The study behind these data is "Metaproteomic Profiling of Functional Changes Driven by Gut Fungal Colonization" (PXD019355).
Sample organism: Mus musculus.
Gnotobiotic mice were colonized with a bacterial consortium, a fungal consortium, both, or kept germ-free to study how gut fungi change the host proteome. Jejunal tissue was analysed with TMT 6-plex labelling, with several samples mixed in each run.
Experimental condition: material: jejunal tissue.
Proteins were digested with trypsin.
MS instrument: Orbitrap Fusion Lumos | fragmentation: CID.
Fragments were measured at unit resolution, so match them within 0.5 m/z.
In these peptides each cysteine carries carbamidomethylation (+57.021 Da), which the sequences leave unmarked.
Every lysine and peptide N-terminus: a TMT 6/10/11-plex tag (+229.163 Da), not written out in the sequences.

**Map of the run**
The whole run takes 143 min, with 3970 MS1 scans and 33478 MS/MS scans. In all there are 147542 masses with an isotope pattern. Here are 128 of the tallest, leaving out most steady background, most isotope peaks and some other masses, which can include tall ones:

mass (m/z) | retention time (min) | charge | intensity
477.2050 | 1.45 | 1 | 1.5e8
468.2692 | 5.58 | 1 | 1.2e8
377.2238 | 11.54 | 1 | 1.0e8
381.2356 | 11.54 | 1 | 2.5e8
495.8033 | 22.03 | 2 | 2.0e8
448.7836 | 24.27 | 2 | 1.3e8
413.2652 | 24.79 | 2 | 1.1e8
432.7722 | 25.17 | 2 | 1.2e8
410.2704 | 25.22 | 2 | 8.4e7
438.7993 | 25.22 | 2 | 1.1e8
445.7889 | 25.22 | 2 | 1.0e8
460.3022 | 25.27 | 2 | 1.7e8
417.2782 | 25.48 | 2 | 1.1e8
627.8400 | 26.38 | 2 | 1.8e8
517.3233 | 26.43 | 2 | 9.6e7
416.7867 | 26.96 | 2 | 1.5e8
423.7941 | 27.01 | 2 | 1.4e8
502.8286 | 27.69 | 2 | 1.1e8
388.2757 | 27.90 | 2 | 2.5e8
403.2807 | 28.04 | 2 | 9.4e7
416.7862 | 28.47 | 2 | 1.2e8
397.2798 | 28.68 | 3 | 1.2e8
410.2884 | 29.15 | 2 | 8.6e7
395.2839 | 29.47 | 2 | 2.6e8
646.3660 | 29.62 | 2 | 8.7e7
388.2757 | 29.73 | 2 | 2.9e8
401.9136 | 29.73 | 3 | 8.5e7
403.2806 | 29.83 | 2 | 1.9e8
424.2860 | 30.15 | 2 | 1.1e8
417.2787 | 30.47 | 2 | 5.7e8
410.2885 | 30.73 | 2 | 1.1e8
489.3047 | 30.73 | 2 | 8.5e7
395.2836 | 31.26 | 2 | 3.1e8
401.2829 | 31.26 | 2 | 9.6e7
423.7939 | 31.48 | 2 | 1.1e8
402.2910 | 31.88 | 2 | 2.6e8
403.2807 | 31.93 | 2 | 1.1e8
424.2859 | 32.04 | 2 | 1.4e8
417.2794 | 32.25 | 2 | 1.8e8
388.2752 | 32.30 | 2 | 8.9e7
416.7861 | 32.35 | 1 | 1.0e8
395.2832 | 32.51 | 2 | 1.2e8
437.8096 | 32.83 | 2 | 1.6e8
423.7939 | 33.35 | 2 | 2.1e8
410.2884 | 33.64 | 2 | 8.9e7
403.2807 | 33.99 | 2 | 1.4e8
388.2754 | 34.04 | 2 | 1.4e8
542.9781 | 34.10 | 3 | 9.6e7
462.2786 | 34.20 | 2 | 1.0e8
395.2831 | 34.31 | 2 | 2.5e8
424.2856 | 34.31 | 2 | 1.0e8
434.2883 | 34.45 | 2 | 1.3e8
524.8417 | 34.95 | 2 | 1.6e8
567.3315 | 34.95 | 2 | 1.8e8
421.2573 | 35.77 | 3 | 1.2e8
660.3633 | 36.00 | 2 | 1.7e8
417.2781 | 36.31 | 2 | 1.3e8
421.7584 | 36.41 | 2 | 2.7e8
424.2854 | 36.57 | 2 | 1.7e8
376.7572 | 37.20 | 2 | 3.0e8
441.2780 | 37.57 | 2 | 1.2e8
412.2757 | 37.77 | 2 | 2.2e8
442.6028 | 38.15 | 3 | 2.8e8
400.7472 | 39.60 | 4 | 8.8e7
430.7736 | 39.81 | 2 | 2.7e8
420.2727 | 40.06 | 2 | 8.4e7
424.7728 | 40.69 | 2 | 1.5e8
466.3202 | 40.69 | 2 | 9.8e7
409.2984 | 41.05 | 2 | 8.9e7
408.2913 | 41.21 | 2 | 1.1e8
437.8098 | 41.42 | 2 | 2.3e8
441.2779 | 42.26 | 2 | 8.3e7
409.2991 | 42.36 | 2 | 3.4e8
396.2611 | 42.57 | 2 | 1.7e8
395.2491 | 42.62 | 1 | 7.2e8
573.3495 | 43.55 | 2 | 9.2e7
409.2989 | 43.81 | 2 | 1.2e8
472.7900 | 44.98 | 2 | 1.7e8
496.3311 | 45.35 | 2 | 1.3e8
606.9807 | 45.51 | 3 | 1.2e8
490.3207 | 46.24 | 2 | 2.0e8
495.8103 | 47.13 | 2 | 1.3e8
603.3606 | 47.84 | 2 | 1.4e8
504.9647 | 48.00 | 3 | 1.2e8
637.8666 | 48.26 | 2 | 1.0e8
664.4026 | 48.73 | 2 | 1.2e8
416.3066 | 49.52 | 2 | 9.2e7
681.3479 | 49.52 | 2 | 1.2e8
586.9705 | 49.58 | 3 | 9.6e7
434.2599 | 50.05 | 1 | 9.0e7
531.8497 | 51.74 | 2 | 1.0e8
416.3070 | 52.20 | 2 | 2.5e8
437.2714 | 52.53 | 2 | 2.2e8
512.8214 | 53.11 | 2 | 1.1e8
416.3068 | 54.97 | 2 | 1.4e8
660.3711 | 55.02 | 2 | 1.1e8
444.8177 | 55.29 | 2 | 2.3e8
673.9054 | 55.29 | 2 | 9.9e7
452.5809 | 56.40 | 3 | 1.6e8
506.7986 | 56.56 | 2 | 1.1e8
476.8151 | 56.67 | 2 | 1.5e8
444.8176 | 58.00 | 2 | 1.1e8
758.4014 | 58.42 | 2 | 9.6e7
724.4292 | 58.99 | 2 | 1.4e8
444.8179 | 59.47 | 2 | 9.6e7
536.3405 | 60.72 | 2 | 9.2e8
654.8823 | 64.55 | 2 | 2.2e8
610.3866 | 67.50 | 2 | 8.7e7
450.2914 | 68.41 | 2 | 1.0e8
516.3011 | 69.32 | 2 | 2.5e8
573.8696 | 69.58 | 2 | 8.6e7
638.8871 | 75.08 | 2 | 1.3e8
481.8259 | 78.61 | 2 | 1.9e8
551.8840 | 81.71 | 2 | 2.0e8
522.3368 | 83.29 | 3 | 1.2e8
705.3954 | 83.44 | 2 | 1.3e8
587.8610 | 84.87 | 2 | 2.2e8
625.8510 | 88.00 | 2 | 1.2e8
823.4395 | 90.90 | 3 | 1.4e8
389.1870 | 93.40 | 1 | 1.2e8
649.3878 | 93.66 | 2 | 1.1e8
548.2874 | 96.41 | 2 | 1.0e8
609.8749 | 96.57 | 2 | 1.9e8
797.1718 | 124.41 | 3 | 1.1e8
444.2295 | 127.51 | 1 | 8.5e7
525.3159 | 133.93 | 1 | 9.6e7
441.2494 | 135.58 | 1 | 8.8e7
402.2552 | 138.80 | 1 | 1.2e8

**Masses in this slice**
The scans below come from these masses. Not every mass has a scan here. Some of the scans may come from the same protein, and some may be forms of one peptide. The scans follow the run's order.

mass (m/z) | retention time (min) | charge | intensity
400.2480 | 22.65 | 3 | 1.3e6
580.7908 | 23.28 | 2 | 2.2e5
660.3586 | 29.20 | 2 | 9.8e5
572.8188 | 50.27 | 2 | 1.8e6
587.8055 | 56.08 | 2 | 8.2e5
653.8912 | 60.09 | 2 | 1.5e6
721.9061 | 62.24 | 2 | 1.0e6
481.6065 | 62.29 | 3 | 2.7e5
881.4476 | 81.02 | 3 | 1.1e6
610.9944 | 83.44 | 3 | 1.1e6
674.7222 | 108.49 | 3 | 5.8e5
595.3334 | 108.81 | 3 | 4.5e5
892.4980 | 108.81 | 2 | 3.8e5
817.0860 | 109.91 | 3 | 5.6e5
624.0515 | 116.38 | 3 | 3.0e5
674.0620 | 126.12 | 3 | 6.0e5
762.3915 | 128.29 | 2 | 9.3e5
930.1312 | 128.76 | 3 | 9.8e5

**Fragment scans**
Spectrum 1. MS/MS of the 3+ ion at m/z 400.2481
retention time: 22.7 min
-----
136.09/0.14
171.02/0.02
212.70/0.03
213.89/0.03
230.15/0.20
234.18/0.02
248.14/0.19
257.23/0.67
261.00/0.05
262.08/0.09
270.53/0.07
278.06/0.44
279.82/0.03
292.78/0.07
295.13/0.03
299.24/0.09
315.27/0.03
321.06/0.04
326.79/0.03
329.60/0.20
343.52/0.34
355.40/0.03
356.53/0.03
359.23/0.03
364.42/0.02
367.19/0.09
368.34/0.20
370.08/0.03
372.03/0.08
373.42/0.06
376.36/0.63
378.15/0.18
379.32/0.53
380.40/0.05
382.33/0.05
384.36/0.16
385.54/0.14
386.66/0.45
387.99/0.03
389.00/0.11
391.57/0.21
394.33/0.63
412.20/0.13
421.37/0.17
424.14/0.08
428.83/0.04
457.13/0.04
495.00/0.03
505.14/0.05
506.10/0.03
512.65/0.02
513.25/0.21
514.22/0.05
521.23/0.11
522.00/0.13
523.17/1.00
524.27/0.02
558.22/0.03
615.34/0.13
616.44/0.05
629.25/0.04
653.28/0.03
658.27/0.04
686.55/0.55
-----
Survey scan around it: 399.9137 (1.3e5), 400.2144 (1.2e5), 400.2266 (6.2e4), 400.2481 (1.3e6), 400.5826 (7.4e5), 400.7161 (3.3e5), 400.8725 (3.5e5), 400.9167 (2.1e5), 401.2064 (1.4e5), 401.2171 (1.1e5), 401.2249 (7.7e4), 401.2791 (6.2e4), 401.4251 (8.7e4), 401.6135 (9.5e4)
First choice: INTGAHK (0.99)
From: Apolipoprotein B-100 (Apob, E9Q414)
Ions assigned:
257.23 → y2(2+)
299.24 → b4-H2O(2+)
343.52 → b5(2+) or b1
372.03 → y5(2+)
376.36 → y1
394.33 → p-H2O(3+)
412.20 → b6(2+)
428.83 → y6(2+)
513.25 → y2
514.22 → y2+i
615.34 → b4
616.44 → b4+i
686.55 → b5

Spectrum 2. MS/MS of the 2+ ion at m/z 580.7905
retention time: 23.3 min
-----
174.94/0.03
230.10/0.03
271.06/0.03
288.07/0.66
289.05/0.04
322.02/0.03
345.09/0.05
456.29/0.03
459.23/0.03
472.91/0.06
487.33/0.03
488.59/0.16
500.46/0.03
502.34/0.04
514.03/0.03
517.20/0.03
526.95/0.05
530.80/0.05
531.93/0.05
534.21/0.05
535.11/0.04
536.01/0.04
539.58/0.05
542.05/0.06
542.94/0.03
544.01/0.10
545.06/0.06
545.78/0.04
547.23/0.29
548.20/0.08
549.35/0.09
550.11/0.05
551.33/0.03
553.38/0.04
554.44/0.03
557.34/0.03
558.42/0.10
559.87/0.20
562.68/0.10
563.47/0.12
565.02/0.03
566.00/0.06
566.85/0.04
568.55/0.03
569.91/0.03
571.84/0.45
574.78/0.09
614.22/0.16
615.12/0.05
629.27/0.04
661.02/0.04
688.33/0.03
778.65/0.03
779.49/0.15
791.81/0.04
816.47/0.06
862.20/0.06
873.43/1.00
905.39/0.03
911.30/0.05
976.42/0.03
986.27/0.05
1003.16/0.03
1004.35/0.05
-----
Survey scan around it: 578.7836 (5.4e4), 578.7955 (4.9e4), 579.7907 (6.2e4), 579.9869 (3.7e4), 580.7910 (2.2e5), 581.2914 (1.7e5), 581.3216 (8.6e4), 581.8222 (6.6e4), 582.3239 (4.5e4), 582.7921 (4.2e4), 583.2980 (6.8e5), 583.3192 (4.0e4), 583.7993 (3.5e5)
First choice: DSDNPDLR (0.90)
From: AP-2 complex subunit beta (Ap2b1, Q9DBG3) (or a close relative)
Ions assigned:
288.07 → y2
345.09 → b1
547.23 → b3
548.20 → b3+i
571.84 → p-H2O(2+)
614.22 → y5
615.12 → y5+i
816.47 → y7
873.43 → b6

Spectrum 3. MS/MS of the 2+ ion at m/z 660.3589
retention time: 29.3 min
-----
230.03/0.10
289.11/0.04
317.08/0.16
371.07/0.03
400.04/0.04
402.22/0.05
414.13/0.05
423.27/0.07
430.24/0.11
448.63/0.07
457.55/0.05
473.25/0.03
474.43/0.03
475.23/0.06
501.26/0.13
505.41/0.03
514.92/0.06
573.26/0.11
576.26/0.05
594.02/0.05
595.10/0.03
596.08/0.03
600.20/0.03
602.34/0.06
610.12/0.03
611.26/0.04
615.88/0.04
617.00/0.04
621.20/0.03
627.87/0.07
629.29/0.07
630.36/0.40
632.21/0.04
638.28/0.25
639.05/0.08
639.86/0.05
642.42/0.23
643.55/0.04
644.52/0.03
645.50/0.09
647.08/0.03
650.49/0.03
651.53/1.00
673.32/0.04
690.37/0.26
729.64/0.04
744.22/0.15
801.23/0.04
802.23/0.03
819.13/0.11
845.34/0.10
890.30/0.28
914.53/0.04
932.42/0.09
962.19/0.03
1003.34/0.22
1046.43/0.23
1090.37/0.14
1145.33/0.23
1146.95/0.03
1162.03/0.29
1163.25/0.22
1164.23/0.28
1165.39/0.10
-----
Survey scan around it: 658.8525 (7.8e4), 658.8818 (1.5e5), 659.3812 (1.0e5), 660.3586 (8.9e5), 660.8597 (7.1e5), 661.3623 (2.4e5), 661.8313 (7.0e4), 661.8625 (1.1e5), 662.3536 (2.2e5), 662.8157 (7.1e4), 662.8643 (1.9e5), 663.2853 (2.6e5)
First choice: SLAENTSNVR (0.99)
From: Sulfotransferase 2B1 (Sult2b1, O35400)
Ions assigned:
289.11 → a1
317.08 → b1
371.07 → y3-NH3
402.22 → a2
430.24 → b2
473.25 → a3
475.23 → y4
501.26 → b3
576.26 → y5
602.34 → a4
630.36 → b4
651.53 → p-H2O(2+)
673.32 → y6-NH3
690.37 → y6
744.22 → b5
801.23 → y7-H2O
819.13 → y7
845.34 → b6
890.30 → y8
932.42 → b7
1003.34 → y9
1046.43 → b8
1145.33 → b9

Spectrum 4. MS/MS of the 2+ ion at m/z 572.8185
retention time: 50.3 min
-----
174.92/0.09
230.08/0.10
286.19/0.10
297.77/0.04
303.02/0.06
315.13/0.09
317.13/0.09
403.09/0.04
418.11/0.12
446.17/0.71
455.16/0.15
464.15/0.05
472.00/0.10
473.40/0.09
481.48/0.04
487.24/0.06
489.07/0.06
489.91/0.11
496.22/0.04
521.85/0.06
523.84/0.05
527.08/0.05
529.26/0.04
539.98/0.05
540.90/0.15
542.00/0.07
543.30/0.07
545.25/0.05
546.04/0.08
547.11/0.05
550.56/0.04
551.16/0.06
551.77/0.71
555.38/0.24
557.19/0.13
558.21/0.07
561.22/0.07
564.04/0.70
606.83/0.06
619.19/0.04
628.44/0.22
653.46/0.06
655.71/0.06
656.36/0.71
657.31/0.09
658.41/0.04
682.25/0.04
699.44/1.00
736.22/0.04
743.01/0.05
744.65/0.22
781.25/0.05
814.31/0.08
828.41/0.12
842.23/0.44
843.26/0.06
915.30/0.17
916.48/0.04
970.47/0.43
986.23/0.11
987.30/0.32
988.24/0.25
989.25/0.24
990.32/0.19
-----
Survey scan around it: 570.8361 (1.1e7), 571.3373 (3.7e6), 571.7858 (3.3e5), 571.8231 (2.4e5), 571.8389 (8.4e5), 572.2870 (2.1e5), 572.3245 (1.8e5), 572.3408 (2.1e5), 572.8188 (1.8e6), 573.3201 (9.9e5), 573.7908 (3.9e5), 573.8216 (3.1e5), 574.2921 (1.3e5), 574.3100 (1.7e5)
First choice: SEPIWQR (0.98)
From: Sulfotransferase 2B1 (Sult2b1, O35400)
Ions assigned:
286.19 → y2-NH3
303.02 → y2
317.13 → b1
418.11 → a2
446.17 → b2
543.30 → b3
564.04 → p-H2O(2+)
656.36 → b4
657.31 → b4+i
682.25 → y5-NH3
699.44 → y5
828.41 → y6
970.47 → b6

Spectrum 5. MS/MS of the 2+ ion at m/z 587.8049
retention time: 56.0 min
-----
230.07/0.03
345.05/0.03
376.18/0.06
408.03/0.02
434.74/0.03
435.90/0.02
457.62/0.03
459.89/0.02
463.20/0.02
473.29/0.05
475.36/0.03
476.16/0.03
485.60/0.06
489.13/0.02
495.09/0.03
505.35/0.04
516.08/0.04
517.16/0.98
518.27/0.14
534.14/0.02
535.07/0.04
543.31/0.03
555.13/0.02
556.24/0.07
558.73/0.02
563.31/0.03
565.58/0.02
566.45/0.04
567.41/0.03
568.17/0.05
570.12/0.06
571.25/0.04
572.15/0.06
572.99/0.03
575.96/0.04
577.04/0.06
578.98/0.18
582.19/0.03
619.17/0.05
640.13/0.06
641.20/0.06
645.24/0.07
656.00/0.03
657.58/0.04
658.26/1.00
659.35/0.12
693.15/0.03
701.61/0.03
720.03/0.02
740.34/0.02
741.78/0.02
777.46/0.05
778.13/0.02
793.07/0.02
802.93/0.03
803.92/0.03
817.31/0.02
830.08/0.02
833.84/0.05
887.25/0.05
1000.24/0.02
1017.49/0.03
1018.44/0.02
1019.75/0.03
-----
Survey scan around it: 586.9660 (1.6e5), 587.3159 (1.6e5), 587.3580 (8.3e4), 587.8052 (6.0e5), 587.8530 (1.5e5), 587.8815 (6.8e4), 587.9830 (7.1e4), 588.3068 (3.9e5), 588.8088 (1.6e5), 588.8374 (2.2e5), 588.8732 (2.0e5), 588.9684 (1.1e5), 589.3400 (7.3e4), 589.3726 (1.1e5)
First choice: DGDPSWIR (0.90)
From: Sulfotransferase 2B1 (Sult2b1, O35400)
Ions assigned:
345.05 → b1
489.13 → a3
517.16 → b3
518.27 → b3+i
543.31 → y4-H2O
578.98 → p-H2O(2+)
658.26 → y5
659.35 → y5+i
887.25 → b6

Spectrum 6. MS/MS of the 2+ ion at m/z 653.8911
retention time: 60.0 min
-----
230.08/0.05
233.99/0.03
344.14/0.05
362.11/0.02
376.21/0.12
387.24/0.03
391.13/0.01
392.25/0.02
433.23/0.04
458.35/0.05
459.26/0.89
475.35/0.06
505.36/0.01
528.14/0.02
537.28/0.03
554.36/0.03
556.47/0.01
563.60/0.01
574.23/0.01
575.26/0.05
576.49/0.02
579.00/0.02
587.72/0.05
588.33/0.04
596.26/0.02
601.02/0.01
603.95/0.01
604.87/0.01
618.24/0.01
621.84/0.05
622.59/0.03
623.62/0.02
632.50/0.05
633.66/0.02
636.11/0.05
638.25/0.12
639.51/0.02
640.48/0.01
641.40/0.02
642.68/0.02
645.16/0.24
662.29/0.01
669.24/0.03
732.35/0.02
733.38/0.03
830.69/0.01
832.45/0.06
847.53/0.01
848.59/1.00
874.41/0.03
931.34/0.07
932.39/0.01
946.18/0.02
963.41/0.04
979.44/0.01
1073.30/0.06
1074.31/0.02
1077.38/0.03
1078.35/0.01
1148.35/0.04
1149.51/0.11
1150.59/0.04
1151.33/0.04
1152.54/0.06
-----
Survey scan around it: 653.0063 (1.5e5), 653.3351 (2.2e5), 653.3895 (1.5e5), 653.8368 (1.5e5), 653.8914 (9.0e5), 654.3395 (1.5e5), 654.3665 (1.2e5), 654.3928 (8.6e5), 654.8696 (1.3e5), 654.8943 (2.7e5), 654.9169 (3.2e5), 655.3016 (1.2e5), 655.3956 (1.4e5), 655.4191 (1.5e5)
First choice: NDPIYVK (0.99)
From: AP-2 complex subunit beta (Ap2b1, Q9DBG3) (or a close relative)
Ions assigned:
344.14 → b1
376.21 → y1
458.35 → y2-NH3
459.26 → b2
475.35 → y2
528.14 → a3
638.25 → y3
645.16 → p-H2O(2+)
669.24 → b4
733.38 → y4-H2O
832.45 → b5
848.59 → y5
931.34 → b6
932.39 → b6+i
963.41 → y6

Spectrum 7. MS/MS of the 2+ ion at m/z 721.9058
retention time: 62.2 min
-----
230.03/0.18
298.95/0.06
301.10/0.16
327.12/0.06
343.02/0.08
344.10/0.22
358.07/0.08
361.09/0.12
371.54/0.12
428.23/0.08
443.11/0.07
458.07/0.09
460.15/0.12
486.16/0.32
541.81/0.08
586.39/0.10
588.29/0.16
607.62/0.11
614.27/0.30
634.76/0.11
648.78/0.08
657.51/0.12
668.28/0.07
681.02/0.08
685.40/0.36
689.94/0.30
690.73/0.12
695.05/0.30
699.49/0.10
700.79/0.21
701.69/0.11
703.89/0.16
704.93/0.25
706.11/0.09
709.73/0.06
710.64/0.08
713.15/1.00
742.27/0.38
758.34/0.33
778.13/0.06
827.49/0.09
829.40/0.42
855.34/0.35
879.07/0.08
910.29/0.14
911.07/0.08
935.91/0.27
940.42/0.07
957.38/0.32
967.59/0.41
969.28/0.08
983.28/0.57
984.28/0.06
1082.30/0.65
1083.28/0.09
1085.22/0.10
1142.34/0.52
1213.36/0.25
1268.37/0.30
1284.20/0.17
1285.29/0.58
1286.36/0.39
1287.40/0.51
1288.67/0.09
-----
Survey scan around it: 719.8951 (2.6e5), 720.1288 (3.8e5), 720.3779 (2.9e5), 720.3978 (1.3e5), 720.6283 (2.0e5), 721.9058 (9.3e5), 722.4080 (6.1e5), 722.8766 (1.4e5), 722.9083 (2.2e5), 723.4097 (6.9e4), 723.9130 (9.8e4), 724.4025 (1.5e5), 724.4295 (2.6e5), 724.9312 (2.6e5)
First choice: AGQQAGLQVWR (0.99)
From: Scinderin (Scin, Q60604)
Ions assigned:
301.10 → b1
343.02 → y2-H2O
344.10 → y2-NH3
358.07 → b2
361.09 → y2
443.11 → y3-NH3
458.07 → a3
460.15 → y3
486.16 → b3
588.29 → y4
614.27 → b4
668.28 → b5-NH3
685.40 → b5
713.15 → p-H2O(2+)
742.27 → b6
758.34 → y6
829.40 → y7
855.34 → b7
940.42 → y8-NH3
957.38 → y8
983.28 → b8
984.28 → b8+i
1082.30 → b9
1083.28 → b9+i
1085.22 → y9
1142.34 → y10
1268.37 → b10

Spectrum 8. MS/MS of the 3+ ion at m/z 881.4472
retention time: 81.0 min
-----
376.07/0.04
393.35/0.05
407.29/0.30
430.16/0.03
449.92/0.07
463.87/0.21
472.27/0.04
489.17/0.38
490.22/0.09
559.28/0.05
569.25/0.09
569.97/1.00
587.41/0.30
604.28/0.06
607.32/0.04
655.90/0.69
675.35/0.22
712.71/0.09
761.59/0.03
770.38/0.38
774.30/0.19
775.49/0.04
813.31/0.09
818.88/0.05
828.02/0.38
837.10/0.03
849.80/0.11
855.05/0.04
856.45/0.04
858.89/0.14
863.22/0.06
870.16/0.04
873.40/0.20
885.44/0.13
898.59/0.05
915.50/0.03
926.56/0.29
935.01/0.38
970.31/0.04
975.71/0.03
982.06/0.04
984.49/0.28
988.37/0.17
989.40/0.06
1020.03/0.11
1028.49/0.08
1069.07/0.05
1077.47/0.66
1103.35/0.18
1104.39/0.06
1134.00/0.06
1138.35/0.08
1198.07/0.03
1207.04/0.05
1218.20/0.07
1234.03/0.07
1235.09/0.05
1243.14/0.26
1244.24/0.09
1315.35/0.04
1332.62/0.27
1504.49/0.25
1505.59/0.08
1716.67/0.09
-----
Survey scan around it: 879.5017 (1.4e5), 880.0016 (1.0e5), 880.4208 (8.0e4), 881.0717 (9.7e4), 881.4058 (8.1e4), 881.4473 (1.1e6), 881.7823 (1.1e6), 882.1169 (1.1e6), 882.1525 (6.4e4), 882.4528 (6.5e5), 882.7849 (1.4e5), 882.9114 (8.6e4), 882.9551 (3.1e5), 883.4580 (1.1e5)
First choice: KPELPDGDNDDDVVADISNR (0.99)
From: Scinderin (Scin, Q60604)
Ions assigned:
376.07 → y3
407.29 → b3(2+)
463.87 → b4(2+)
472.27 → y4-NH3
489.17 → y4
490.22 → y4+i
559.28 → a1
569.97 → b6(2+)
587.41 → b1
604.28 → y5
655.90 → b8(2+)
675.35 → y6
712.71 → b9(2+)
770.38 → b10(2+)
774.30 → y7
775.49 → y7+i
813.31 → b3
818.88 → b11-H2O(2+)
828.02 → b11(2+)
849.80 → y16-H2O(2+)
856.45 → y8-NH3
858.89 → y16(2+)
873.40 → y8
885.44 → b12(2+)
898.59 → a4
915.50 → y17(2+)
926.56 → b4
935.01 → b13(2+)
984.49 → b14(2+)
988.37 → y9
989.40 → y9+i
1028.49 → y19(2+)
1077.47 → b16(2+)
1103.35 → y10
1104.39 → y10+i
1134.00 → b17(2+)
1332.62 → y12
1504.49 → y14
1505.59 → y14+i
1716.67 → y16

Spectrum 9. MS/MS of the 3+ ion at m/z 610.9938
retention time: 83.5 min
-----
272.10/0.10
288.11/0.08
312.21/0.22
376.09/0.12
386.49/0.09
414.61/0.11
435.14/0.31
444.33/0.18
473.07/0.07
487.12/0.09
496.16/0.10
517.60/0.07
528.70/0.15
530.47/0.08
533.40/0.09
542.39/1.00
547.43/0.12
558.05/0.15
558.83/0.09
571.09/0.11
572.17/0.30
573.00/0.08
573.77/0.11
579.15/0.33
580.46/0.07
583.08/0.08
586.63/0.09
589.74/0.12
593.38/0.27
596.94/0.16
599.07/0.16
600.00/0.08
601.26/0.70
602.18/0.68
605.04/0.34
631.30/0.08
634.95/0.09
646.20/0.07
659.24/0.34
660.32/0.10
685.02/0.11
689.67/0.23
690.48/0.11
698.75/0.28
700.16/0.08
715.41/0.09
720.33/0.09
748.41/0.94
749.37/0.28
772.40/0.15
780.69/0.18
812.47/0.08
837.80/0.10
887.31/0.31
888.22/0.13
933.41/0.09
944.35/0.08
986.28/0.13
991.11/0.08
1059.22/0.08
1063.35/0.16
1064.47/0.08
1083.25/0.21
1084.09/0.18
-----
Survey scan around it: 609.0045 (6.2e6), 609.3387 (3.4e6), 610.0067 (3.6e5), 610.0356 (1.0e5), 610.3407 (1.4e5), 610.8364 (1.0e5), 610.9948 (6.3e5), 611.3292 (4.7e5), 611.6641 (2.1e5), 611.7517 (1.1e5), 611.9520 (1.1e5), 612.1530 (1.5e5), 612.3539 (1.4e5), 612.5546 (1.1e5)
First choice: VASNFPVDLSHYPR (0.99)
From: Apolipoprotein B-100 (Apob, E9Q414)
Ions assigned:
272.10 → y2
435.14 → y3
444.33 → y7(2+)
487.12 → b3
530.47 → b8(2+)
542.39 → y9(2+)
572.17 → y4
573.00 → y4+i
601.26 → b4
605.04 → p-H2O(3+)
659.24 → y5
660.32 → y5+i
698.75 → b11(2+)
720.33 → a5
748.41 → b5
749.37 → b5+i
772.40 → y6
887.31 → y7
888.22 → y7+i
944.35 → b7

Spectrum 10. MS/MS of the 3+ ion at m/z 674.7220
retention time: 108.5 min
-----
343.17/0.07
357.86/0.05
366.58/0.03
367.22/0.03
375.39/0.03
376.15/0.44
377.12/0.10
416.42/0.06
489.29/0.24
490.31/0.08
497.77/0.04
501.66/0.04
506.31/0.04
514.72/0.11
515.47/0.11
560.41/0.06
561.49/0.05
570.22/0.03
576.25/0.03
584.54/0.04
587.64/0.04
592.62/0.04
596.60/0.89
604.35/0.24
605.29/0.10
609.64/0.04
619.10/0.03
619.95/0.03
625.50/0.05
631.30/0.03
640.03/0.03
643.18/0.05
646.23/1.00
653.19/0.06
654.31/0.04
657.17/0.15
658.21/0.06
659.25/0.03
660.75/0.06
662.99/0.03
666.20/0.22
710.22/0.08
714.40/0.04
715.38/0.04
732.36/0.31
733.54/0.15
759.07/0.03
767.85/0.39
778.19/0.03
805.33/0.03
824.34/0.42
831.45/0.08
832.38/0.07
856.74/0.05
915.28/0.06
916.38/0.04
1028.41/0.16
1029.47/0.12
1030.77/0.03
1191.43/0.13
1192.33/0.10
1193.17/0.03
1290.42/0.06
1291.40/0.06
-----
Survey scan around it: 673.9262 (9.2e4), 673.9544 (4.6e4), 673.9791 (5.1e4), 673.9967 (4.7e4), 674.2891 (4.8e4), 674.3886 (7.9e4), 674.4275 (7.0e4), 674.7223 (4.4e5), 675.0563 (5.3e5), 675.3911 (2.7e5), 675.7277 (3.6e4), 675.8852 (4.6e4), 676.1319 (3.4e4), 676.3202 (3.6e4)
First choice: ILNSEELYVQDLK (0.99)
From: Apolipoprotein B-100 (Apob, E9Q414)
Ions assigned:
343.17 → b1
376.15 → y1
377.12 → y1+i
489.29 → y2
490.31 → y2+i
497.77 → y6(2+)
514.72 → b7(2+)
570.22 → b3
596.60 → b8(2+)
604.35 → y3
605.29 → y3+i
646.23 → b9(2+)
714.40 → y4-H2O
732.36 → y4
733.54 → y4+i
767.85 → b11(2+)
824.34 → b12(2+)
831.45 → y5
1028.41 → b7
1029.47 → b7+i
1191.43 → b8
1192.33 → b8+i

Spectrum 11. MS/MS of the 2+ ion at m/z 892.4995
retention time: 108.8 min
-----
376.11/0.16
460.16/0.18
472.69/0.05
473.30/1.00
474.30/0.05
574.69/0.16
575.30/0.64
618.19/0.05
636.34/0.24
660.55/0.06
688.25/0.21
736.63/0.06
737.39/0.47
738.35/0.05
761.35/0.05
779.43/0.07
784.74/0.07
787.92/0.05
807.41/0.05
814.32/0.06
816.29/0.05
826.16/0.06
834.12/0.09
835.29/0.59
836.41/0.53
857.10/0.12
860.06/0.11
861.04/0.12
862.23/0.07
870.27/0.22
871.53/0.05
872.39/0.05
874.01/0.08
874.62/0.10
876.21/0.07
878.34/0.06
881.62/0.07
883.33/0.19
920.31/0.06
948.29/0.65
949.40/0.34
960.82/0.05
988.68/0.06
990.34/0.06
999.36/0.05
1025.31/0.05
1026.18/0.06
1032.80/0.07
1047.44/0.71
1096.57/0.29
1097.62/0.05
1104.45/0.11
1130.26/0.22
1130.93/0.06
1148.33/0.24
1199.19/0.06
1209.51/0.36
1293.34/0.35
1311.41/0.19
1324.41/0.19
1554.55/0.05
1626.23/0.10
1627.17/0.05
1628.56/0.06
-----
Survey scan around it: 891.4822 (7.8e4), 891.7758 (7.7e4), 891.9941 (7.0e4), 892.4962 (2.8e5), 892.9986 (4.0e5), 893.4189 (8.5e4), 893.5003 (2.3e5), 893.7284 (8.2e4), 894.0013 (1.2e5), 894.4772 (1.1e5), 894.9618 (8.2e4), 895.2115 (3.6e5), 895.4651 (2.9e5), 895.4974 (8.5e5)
First choice: DDDIFIVTYPK (0.99)
From: Sulfotransferase 2B1 (Sult2b1, O35400) (or a close relative)
Ions assigned:
376.11 → y1
460.16 → b2
473.30 → y2
474.30 → y2+i
575.30 → b3
618.19 → y3-H2O
636.34 → y3
688.25 → b4
737.39 → y4
738.35 → y4+i
835.29 → b5
836.41 → y5
883.33 → p-H2O(2+)
920.31 → a6
948.29 → b6
1047.44 → b7
1096.57 → y7
1097.62 → y7+i
1148.33 → b8
1209.51 → y8
1311.41 → b9
1324.41 → y9

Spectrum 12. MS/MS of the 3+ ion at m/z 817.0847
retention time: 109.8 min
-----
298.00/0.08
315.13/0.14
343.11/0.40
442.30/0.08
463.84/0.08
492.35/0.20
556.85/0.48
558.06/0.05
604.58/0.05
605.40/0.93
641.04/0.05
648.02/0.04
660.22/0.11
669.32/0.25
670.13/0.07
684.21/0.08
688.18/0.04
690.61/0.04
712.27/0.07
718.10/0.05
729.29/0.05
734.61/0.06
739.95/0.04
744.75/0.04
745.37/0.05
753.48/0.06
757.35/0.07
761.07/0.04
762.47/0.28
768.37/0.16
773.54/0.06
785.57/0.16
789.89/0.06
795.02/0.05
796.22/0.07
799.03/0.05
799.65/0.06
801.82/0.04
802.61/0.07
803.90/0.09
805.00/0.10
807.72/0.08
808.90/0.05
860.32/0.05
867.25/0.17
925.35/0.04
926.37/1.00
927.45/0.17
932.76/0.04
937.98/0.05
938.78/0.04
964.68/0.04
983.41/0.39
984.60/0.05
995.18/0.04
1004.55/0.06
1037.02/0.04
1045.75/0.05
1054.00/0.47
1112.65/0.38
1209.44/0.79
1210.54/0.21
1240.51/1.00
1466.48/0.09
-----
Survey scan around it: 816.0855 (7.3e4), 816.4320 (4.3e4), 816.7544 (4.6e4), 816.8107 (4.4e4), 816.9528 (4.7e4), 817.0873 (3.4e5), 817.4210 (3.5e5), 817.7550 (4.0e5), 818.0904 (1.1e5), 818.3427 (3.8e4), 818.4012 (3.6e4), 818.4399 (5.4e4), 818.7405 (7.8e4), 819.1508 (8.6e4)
First choice: IPEDEIWQPEPESLDVPAR (0.99)
From: Amine oxidase [flavin-containing] B (Maob, Q8BW75)
Ions assigned:
315.13 → a1
343.11 → y3 or b1
442.30 → y4
463.84 → b6(2+)
492.35 → y9(2+)
556.85 → y10(2+)
605.40 → y11(2+)
660.22 → b9-H2O(2+) or y12-H2O(2+)
669.32 → y12(2+) or b9(2+)
684.21 → b4
757.35 → y7
762.47 → y13(2+)
926.37 → b6
927.45 → b6+i
937.98 → b14-H2O(2+)
983.41 → y9
984.60 → y9+i
1004.55 → b15(2+)
1054.00 → y18(2+) or b16(2+)
1112.65 → b7 or y10
1209.44 → y11
1210.54 → y11+i
1240.51 → b8
1466.48 → b10

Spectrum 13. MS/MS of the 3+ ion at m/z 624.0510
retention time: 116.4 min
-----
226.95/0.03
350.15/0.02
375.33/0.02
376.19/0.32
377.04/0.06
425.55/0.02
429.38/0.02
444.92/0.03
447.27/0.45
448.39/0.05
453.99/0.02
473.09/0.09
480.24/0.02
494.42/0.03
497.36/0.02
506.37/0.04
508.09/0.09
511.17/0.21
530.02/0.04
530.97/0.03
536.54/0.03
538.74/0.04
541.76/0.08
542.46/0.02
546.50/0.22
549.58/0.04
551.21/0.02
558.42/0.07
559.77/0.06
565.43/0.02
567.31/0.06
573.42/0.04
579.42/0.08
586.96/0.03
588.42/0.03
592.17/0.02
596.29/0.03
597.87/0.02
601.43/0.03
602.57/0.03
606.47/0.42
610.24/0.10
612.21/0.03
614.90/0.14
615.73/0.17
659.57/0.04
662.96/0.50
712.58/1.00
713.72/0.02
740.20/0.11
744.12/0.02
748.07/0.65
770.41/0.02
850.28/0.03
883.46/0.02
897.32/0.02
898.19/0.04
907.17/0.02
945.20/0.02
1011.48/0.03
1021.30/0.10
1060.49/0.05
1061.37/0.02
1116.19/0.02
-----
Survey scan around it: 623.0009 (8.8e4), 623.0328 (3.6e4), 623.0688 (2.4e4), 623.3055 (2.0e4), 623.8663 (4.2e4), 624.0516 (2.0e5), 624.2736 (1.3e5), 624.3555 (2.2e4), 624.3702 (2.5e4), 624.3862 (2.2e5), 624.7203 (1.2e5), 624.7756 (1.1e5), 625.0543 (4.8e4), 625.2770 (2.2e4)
First choice: LELANIQAELVAK (0.99)
From: Apolipoprotein B-100 (Apob, E9Q414)
Ions assigned:
376.19 → y1
377.04 → y1+i
447.27 → y2
448.39 → y2+i
494.42 → y7(2+)
506.37 → b7(2+)
546.50 → y3
567.31 → b3-H2O
606.47 → b9(2+)
659.57 → y4
662.96 → b10(2+)
712.58 → b11(2+)
748.07 → b12(2+)
770.41 → b5
883.46 → b6
1011.48 → b7

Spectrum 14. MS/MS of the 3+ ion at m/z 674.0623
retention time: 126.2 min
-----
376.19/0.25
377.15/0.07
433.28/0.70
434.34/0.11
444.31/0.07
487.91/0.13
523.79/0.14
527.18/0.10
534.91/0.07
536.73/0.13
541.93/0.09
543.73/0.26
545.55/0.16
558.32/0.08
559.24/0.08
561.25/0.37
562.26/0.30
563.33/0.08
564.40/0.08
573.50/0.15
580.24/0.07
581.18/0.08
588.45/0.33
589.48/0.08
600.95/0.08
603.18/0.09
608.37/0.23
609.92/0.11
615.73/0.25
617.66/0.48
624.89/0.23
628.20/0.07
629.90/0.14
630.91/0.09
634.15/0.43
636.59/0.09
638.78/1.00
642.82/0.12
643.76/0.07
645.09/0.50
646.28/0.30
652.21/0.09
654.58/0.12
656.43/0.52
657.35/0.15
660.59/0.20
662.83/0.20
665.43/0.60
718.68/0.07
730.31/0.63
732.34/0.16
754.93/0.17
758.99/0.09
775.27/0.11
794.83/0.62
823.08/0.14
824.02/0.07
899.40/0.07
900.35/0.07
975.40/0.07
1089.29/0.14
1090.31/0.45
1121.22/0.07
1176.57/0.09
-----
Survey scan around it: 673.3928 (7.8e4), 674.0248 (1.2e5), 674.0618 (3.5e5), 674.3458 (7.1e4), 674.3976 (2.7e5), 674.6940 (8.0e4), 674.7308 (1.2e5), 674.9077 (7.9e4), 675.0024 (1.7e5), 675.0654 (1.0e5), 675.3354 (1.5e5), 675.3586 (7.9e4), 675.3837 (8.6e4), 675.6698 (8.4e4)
First choice: GLASLDLFEIGLEGK (0.99)
From: Apolipoprotein B-100 (Apob, E9Q414)
Ions assigned:
376.19 → y1
377.15 → y1+i
433.28 → y2
434.34 → y2+i
487.91 → y7(2+)
523.79 → b8(2+)
558.32 → b4
561.25 → y8(2+)
588.45 → b9(2+)
617.66 → y9(2+)
645.09 → b10(2+)
730.31 → b12(2+)
732.34 → y5
775.27 → y12(2+)
794.83 → b13(2+)
823.08 → b14(2+)
899.40 → b7

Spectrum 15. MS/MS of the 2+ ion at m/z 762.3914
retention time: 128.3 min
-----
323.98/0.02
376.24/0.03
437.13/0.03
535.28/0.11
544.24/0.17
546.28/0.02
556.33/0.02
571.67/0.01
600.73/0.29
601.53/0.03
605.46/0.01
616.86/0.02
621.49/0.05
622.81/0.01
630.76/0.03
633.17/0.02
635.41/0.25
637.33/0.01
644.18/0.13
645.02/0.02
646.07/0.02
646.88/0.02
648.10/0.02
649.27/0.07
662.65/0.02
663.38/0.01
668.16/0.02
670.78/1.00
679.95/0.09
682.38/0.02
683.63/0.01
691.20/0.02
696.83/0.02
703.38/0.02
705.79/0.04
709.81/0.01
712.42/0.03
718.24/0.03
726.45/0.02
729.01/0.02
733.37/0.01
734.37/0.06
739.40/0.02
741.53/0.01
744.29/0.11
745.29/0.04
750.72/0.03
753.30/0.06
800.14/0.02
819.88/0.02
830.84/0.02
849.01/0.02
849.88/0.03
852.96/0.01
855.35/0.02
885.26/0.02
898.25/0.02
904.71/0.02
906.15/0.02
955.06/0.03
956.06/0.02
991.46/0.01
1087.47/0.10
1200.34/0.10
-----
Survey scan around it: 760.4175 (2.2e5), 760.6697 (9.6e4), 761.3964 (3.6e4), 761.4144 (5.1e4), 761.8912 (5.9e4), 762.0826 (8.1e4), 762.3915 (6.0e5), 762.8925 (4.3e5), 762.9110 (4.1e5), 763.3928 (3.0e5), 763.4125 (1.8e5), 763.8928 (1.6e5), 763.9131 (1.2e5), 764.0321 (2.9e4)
First choice: APWCETIISAF (0.65)
From: Sulfotransferase 2B1 (Sult2b1, O35400), if the peptide is right
Ions assigned:
323.98 → y3
437.13 → y4
726.45 → b4-H2O
744.29 → b4
745.29 → b4+i
753.30 → p-H2O(2+)
1087.47 → b7
1200.34 → b8

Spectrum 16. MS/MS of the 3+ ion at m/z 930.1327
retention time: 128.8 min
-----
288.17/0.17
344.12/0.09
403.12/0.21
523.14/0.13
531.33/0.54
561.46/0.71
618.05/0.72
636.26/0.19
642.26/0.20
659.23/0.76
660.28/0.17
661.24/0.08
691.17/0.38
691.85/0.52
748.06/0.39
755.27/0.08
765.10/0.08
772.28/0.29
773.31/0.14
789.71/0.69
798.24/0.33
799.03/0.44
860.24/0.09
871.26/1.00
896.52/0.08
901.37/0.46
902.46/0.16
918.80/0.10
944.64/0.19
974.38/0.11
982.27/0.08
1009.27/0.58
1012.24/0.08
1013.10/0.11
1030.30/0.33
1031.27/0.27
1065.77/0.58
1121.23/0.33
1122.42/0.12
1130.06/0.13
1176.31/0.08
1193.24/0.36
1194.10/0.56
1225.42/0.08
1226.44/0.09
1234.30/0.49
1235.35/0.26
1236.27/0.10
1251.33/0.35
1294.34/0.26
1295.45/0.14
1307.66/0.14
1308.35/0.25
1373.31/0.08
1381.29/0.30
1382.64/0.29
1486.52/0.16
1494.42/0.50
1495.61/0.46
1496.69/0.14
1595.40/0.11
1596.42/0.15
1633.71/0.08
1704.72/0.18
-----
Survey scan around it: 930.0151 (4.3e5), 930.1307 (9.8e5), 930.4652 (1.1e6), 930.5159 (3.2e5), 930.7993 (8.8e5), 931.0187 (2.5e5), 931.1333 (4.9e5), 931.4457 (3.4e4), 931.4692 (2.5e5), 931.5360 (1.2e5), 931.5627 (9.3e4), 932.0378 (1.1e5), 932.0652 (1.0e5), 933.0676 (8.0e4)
First choice: MQNQENFLFITYEELQQDLR (0.99)
From: Sulfotransferase 2B1 (Sult2b1, O35400)
Ions assigned:
288.17 → y2
403.12 → y3
531.33 → y4
659.23 → y5
660.28 → y5+i
748.06 → b10(2+)
755.27 → y6-NH3
772.28 → y6
773.31 → y6+i
798.24 → b11(2+)
860.24 → b5
901.37 → y7
902.46 → y7+i
944.64 → b13(2+)
974.38 → b6
1009.27 → b14(2+)
1012.24 → y8-H2O
1030.30 → y8
1031.27 → y8+i
1065.77 → b15(2+)
1121.23 → b7
1122.42 → b7+i
1176.31 → y9-NH3
1193.24 → y9
1234.30 → b8
1235.35 → b8+i
1251.33 → b18(2+)
1294.34 → y10
1295.45 → y10+i
1307.66 → b19(2+)
1381.29 → b9
1494.42 → b10
1495.61 → b10+i
1595.40 → b11

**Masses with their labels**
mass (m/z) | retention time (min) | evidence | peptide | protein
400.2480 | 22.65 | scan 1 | INTGAHK | Apob
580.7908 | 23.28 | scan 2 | DSDNPDLR | Ap2b1 (or a close relative)
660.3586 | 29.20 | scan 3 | SLAENTSNVR | Sult2b1
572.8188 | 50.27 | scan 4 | SEPIWQR | Sult2b1
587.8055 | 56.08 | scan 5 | DGDPSWIR | Sult2b1
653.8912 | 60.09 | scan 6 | NDPIYVK | Ap2b1 (or a close relative)
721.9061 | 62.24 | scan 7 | AGQQAGLQVWR | Scin
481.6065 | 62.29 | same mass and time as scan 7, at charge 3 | AGQQAGLQVWR | Scin
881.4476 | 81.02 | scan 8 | KPELPDGDNDDDVVADISNR | Scin
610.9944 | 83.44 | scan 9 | VASNFPVDLSHYPR | Apob
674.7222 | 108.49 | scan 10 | ILNSEELYVQDLK | Apob
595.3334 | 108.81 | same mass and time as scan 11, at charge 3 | DDDIFIVTYPK | Sult2b1 (or a close relative)
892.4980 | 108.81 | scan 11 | DDDIFIVTYPK | Sult2b1 (or a close relative)
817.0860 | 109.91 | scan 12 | IPEDEIWQPEPESLDVPAR | Maob
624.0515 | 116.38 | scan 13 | LELANIQAELVAK | Apob
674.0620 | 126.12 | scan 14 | GLASLDLFEIGLEGK | Apob
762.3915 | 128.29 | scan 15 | APWCETIISAF (uncertain) | Sult2b1, if the peptide is right
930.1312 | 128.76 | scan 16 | MQNQENFLFITYEELQQDLR | Sult2b1

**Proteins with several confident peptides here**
- Scans 1, 9, 10, 13 and 14: 5 peptides of Apolipoprotein B-100 (Apob, E9Q414). These scans cover residues 600-612, 681-695, 864-876, 1189-1202 and 1636-1642 of its 4505 residues.
- Scans 2 and 6: 2 peptides of AP-2 complex subunit beta (Ap2b1, Q9DBG3). These scans cover residues 329-335 and 513-520 of its 937 residues. Each could also come from a close relative.
- Scans 3, 4, 5, 11 and 16: 5 peptides of Sulfotransferase 2B1 (Sult2b1, O35400). These scans cover residues 47-67, 83-97 and 196-215 of its 338 residues. 1 of the peptides could also come from a close relative. Scan 15 may belong here too.
- Scans 7 and 8: 2 peptides of Scinderin (Scin, Q60604). These scans cover residues 13-23 and 227-246 of its 715 residues.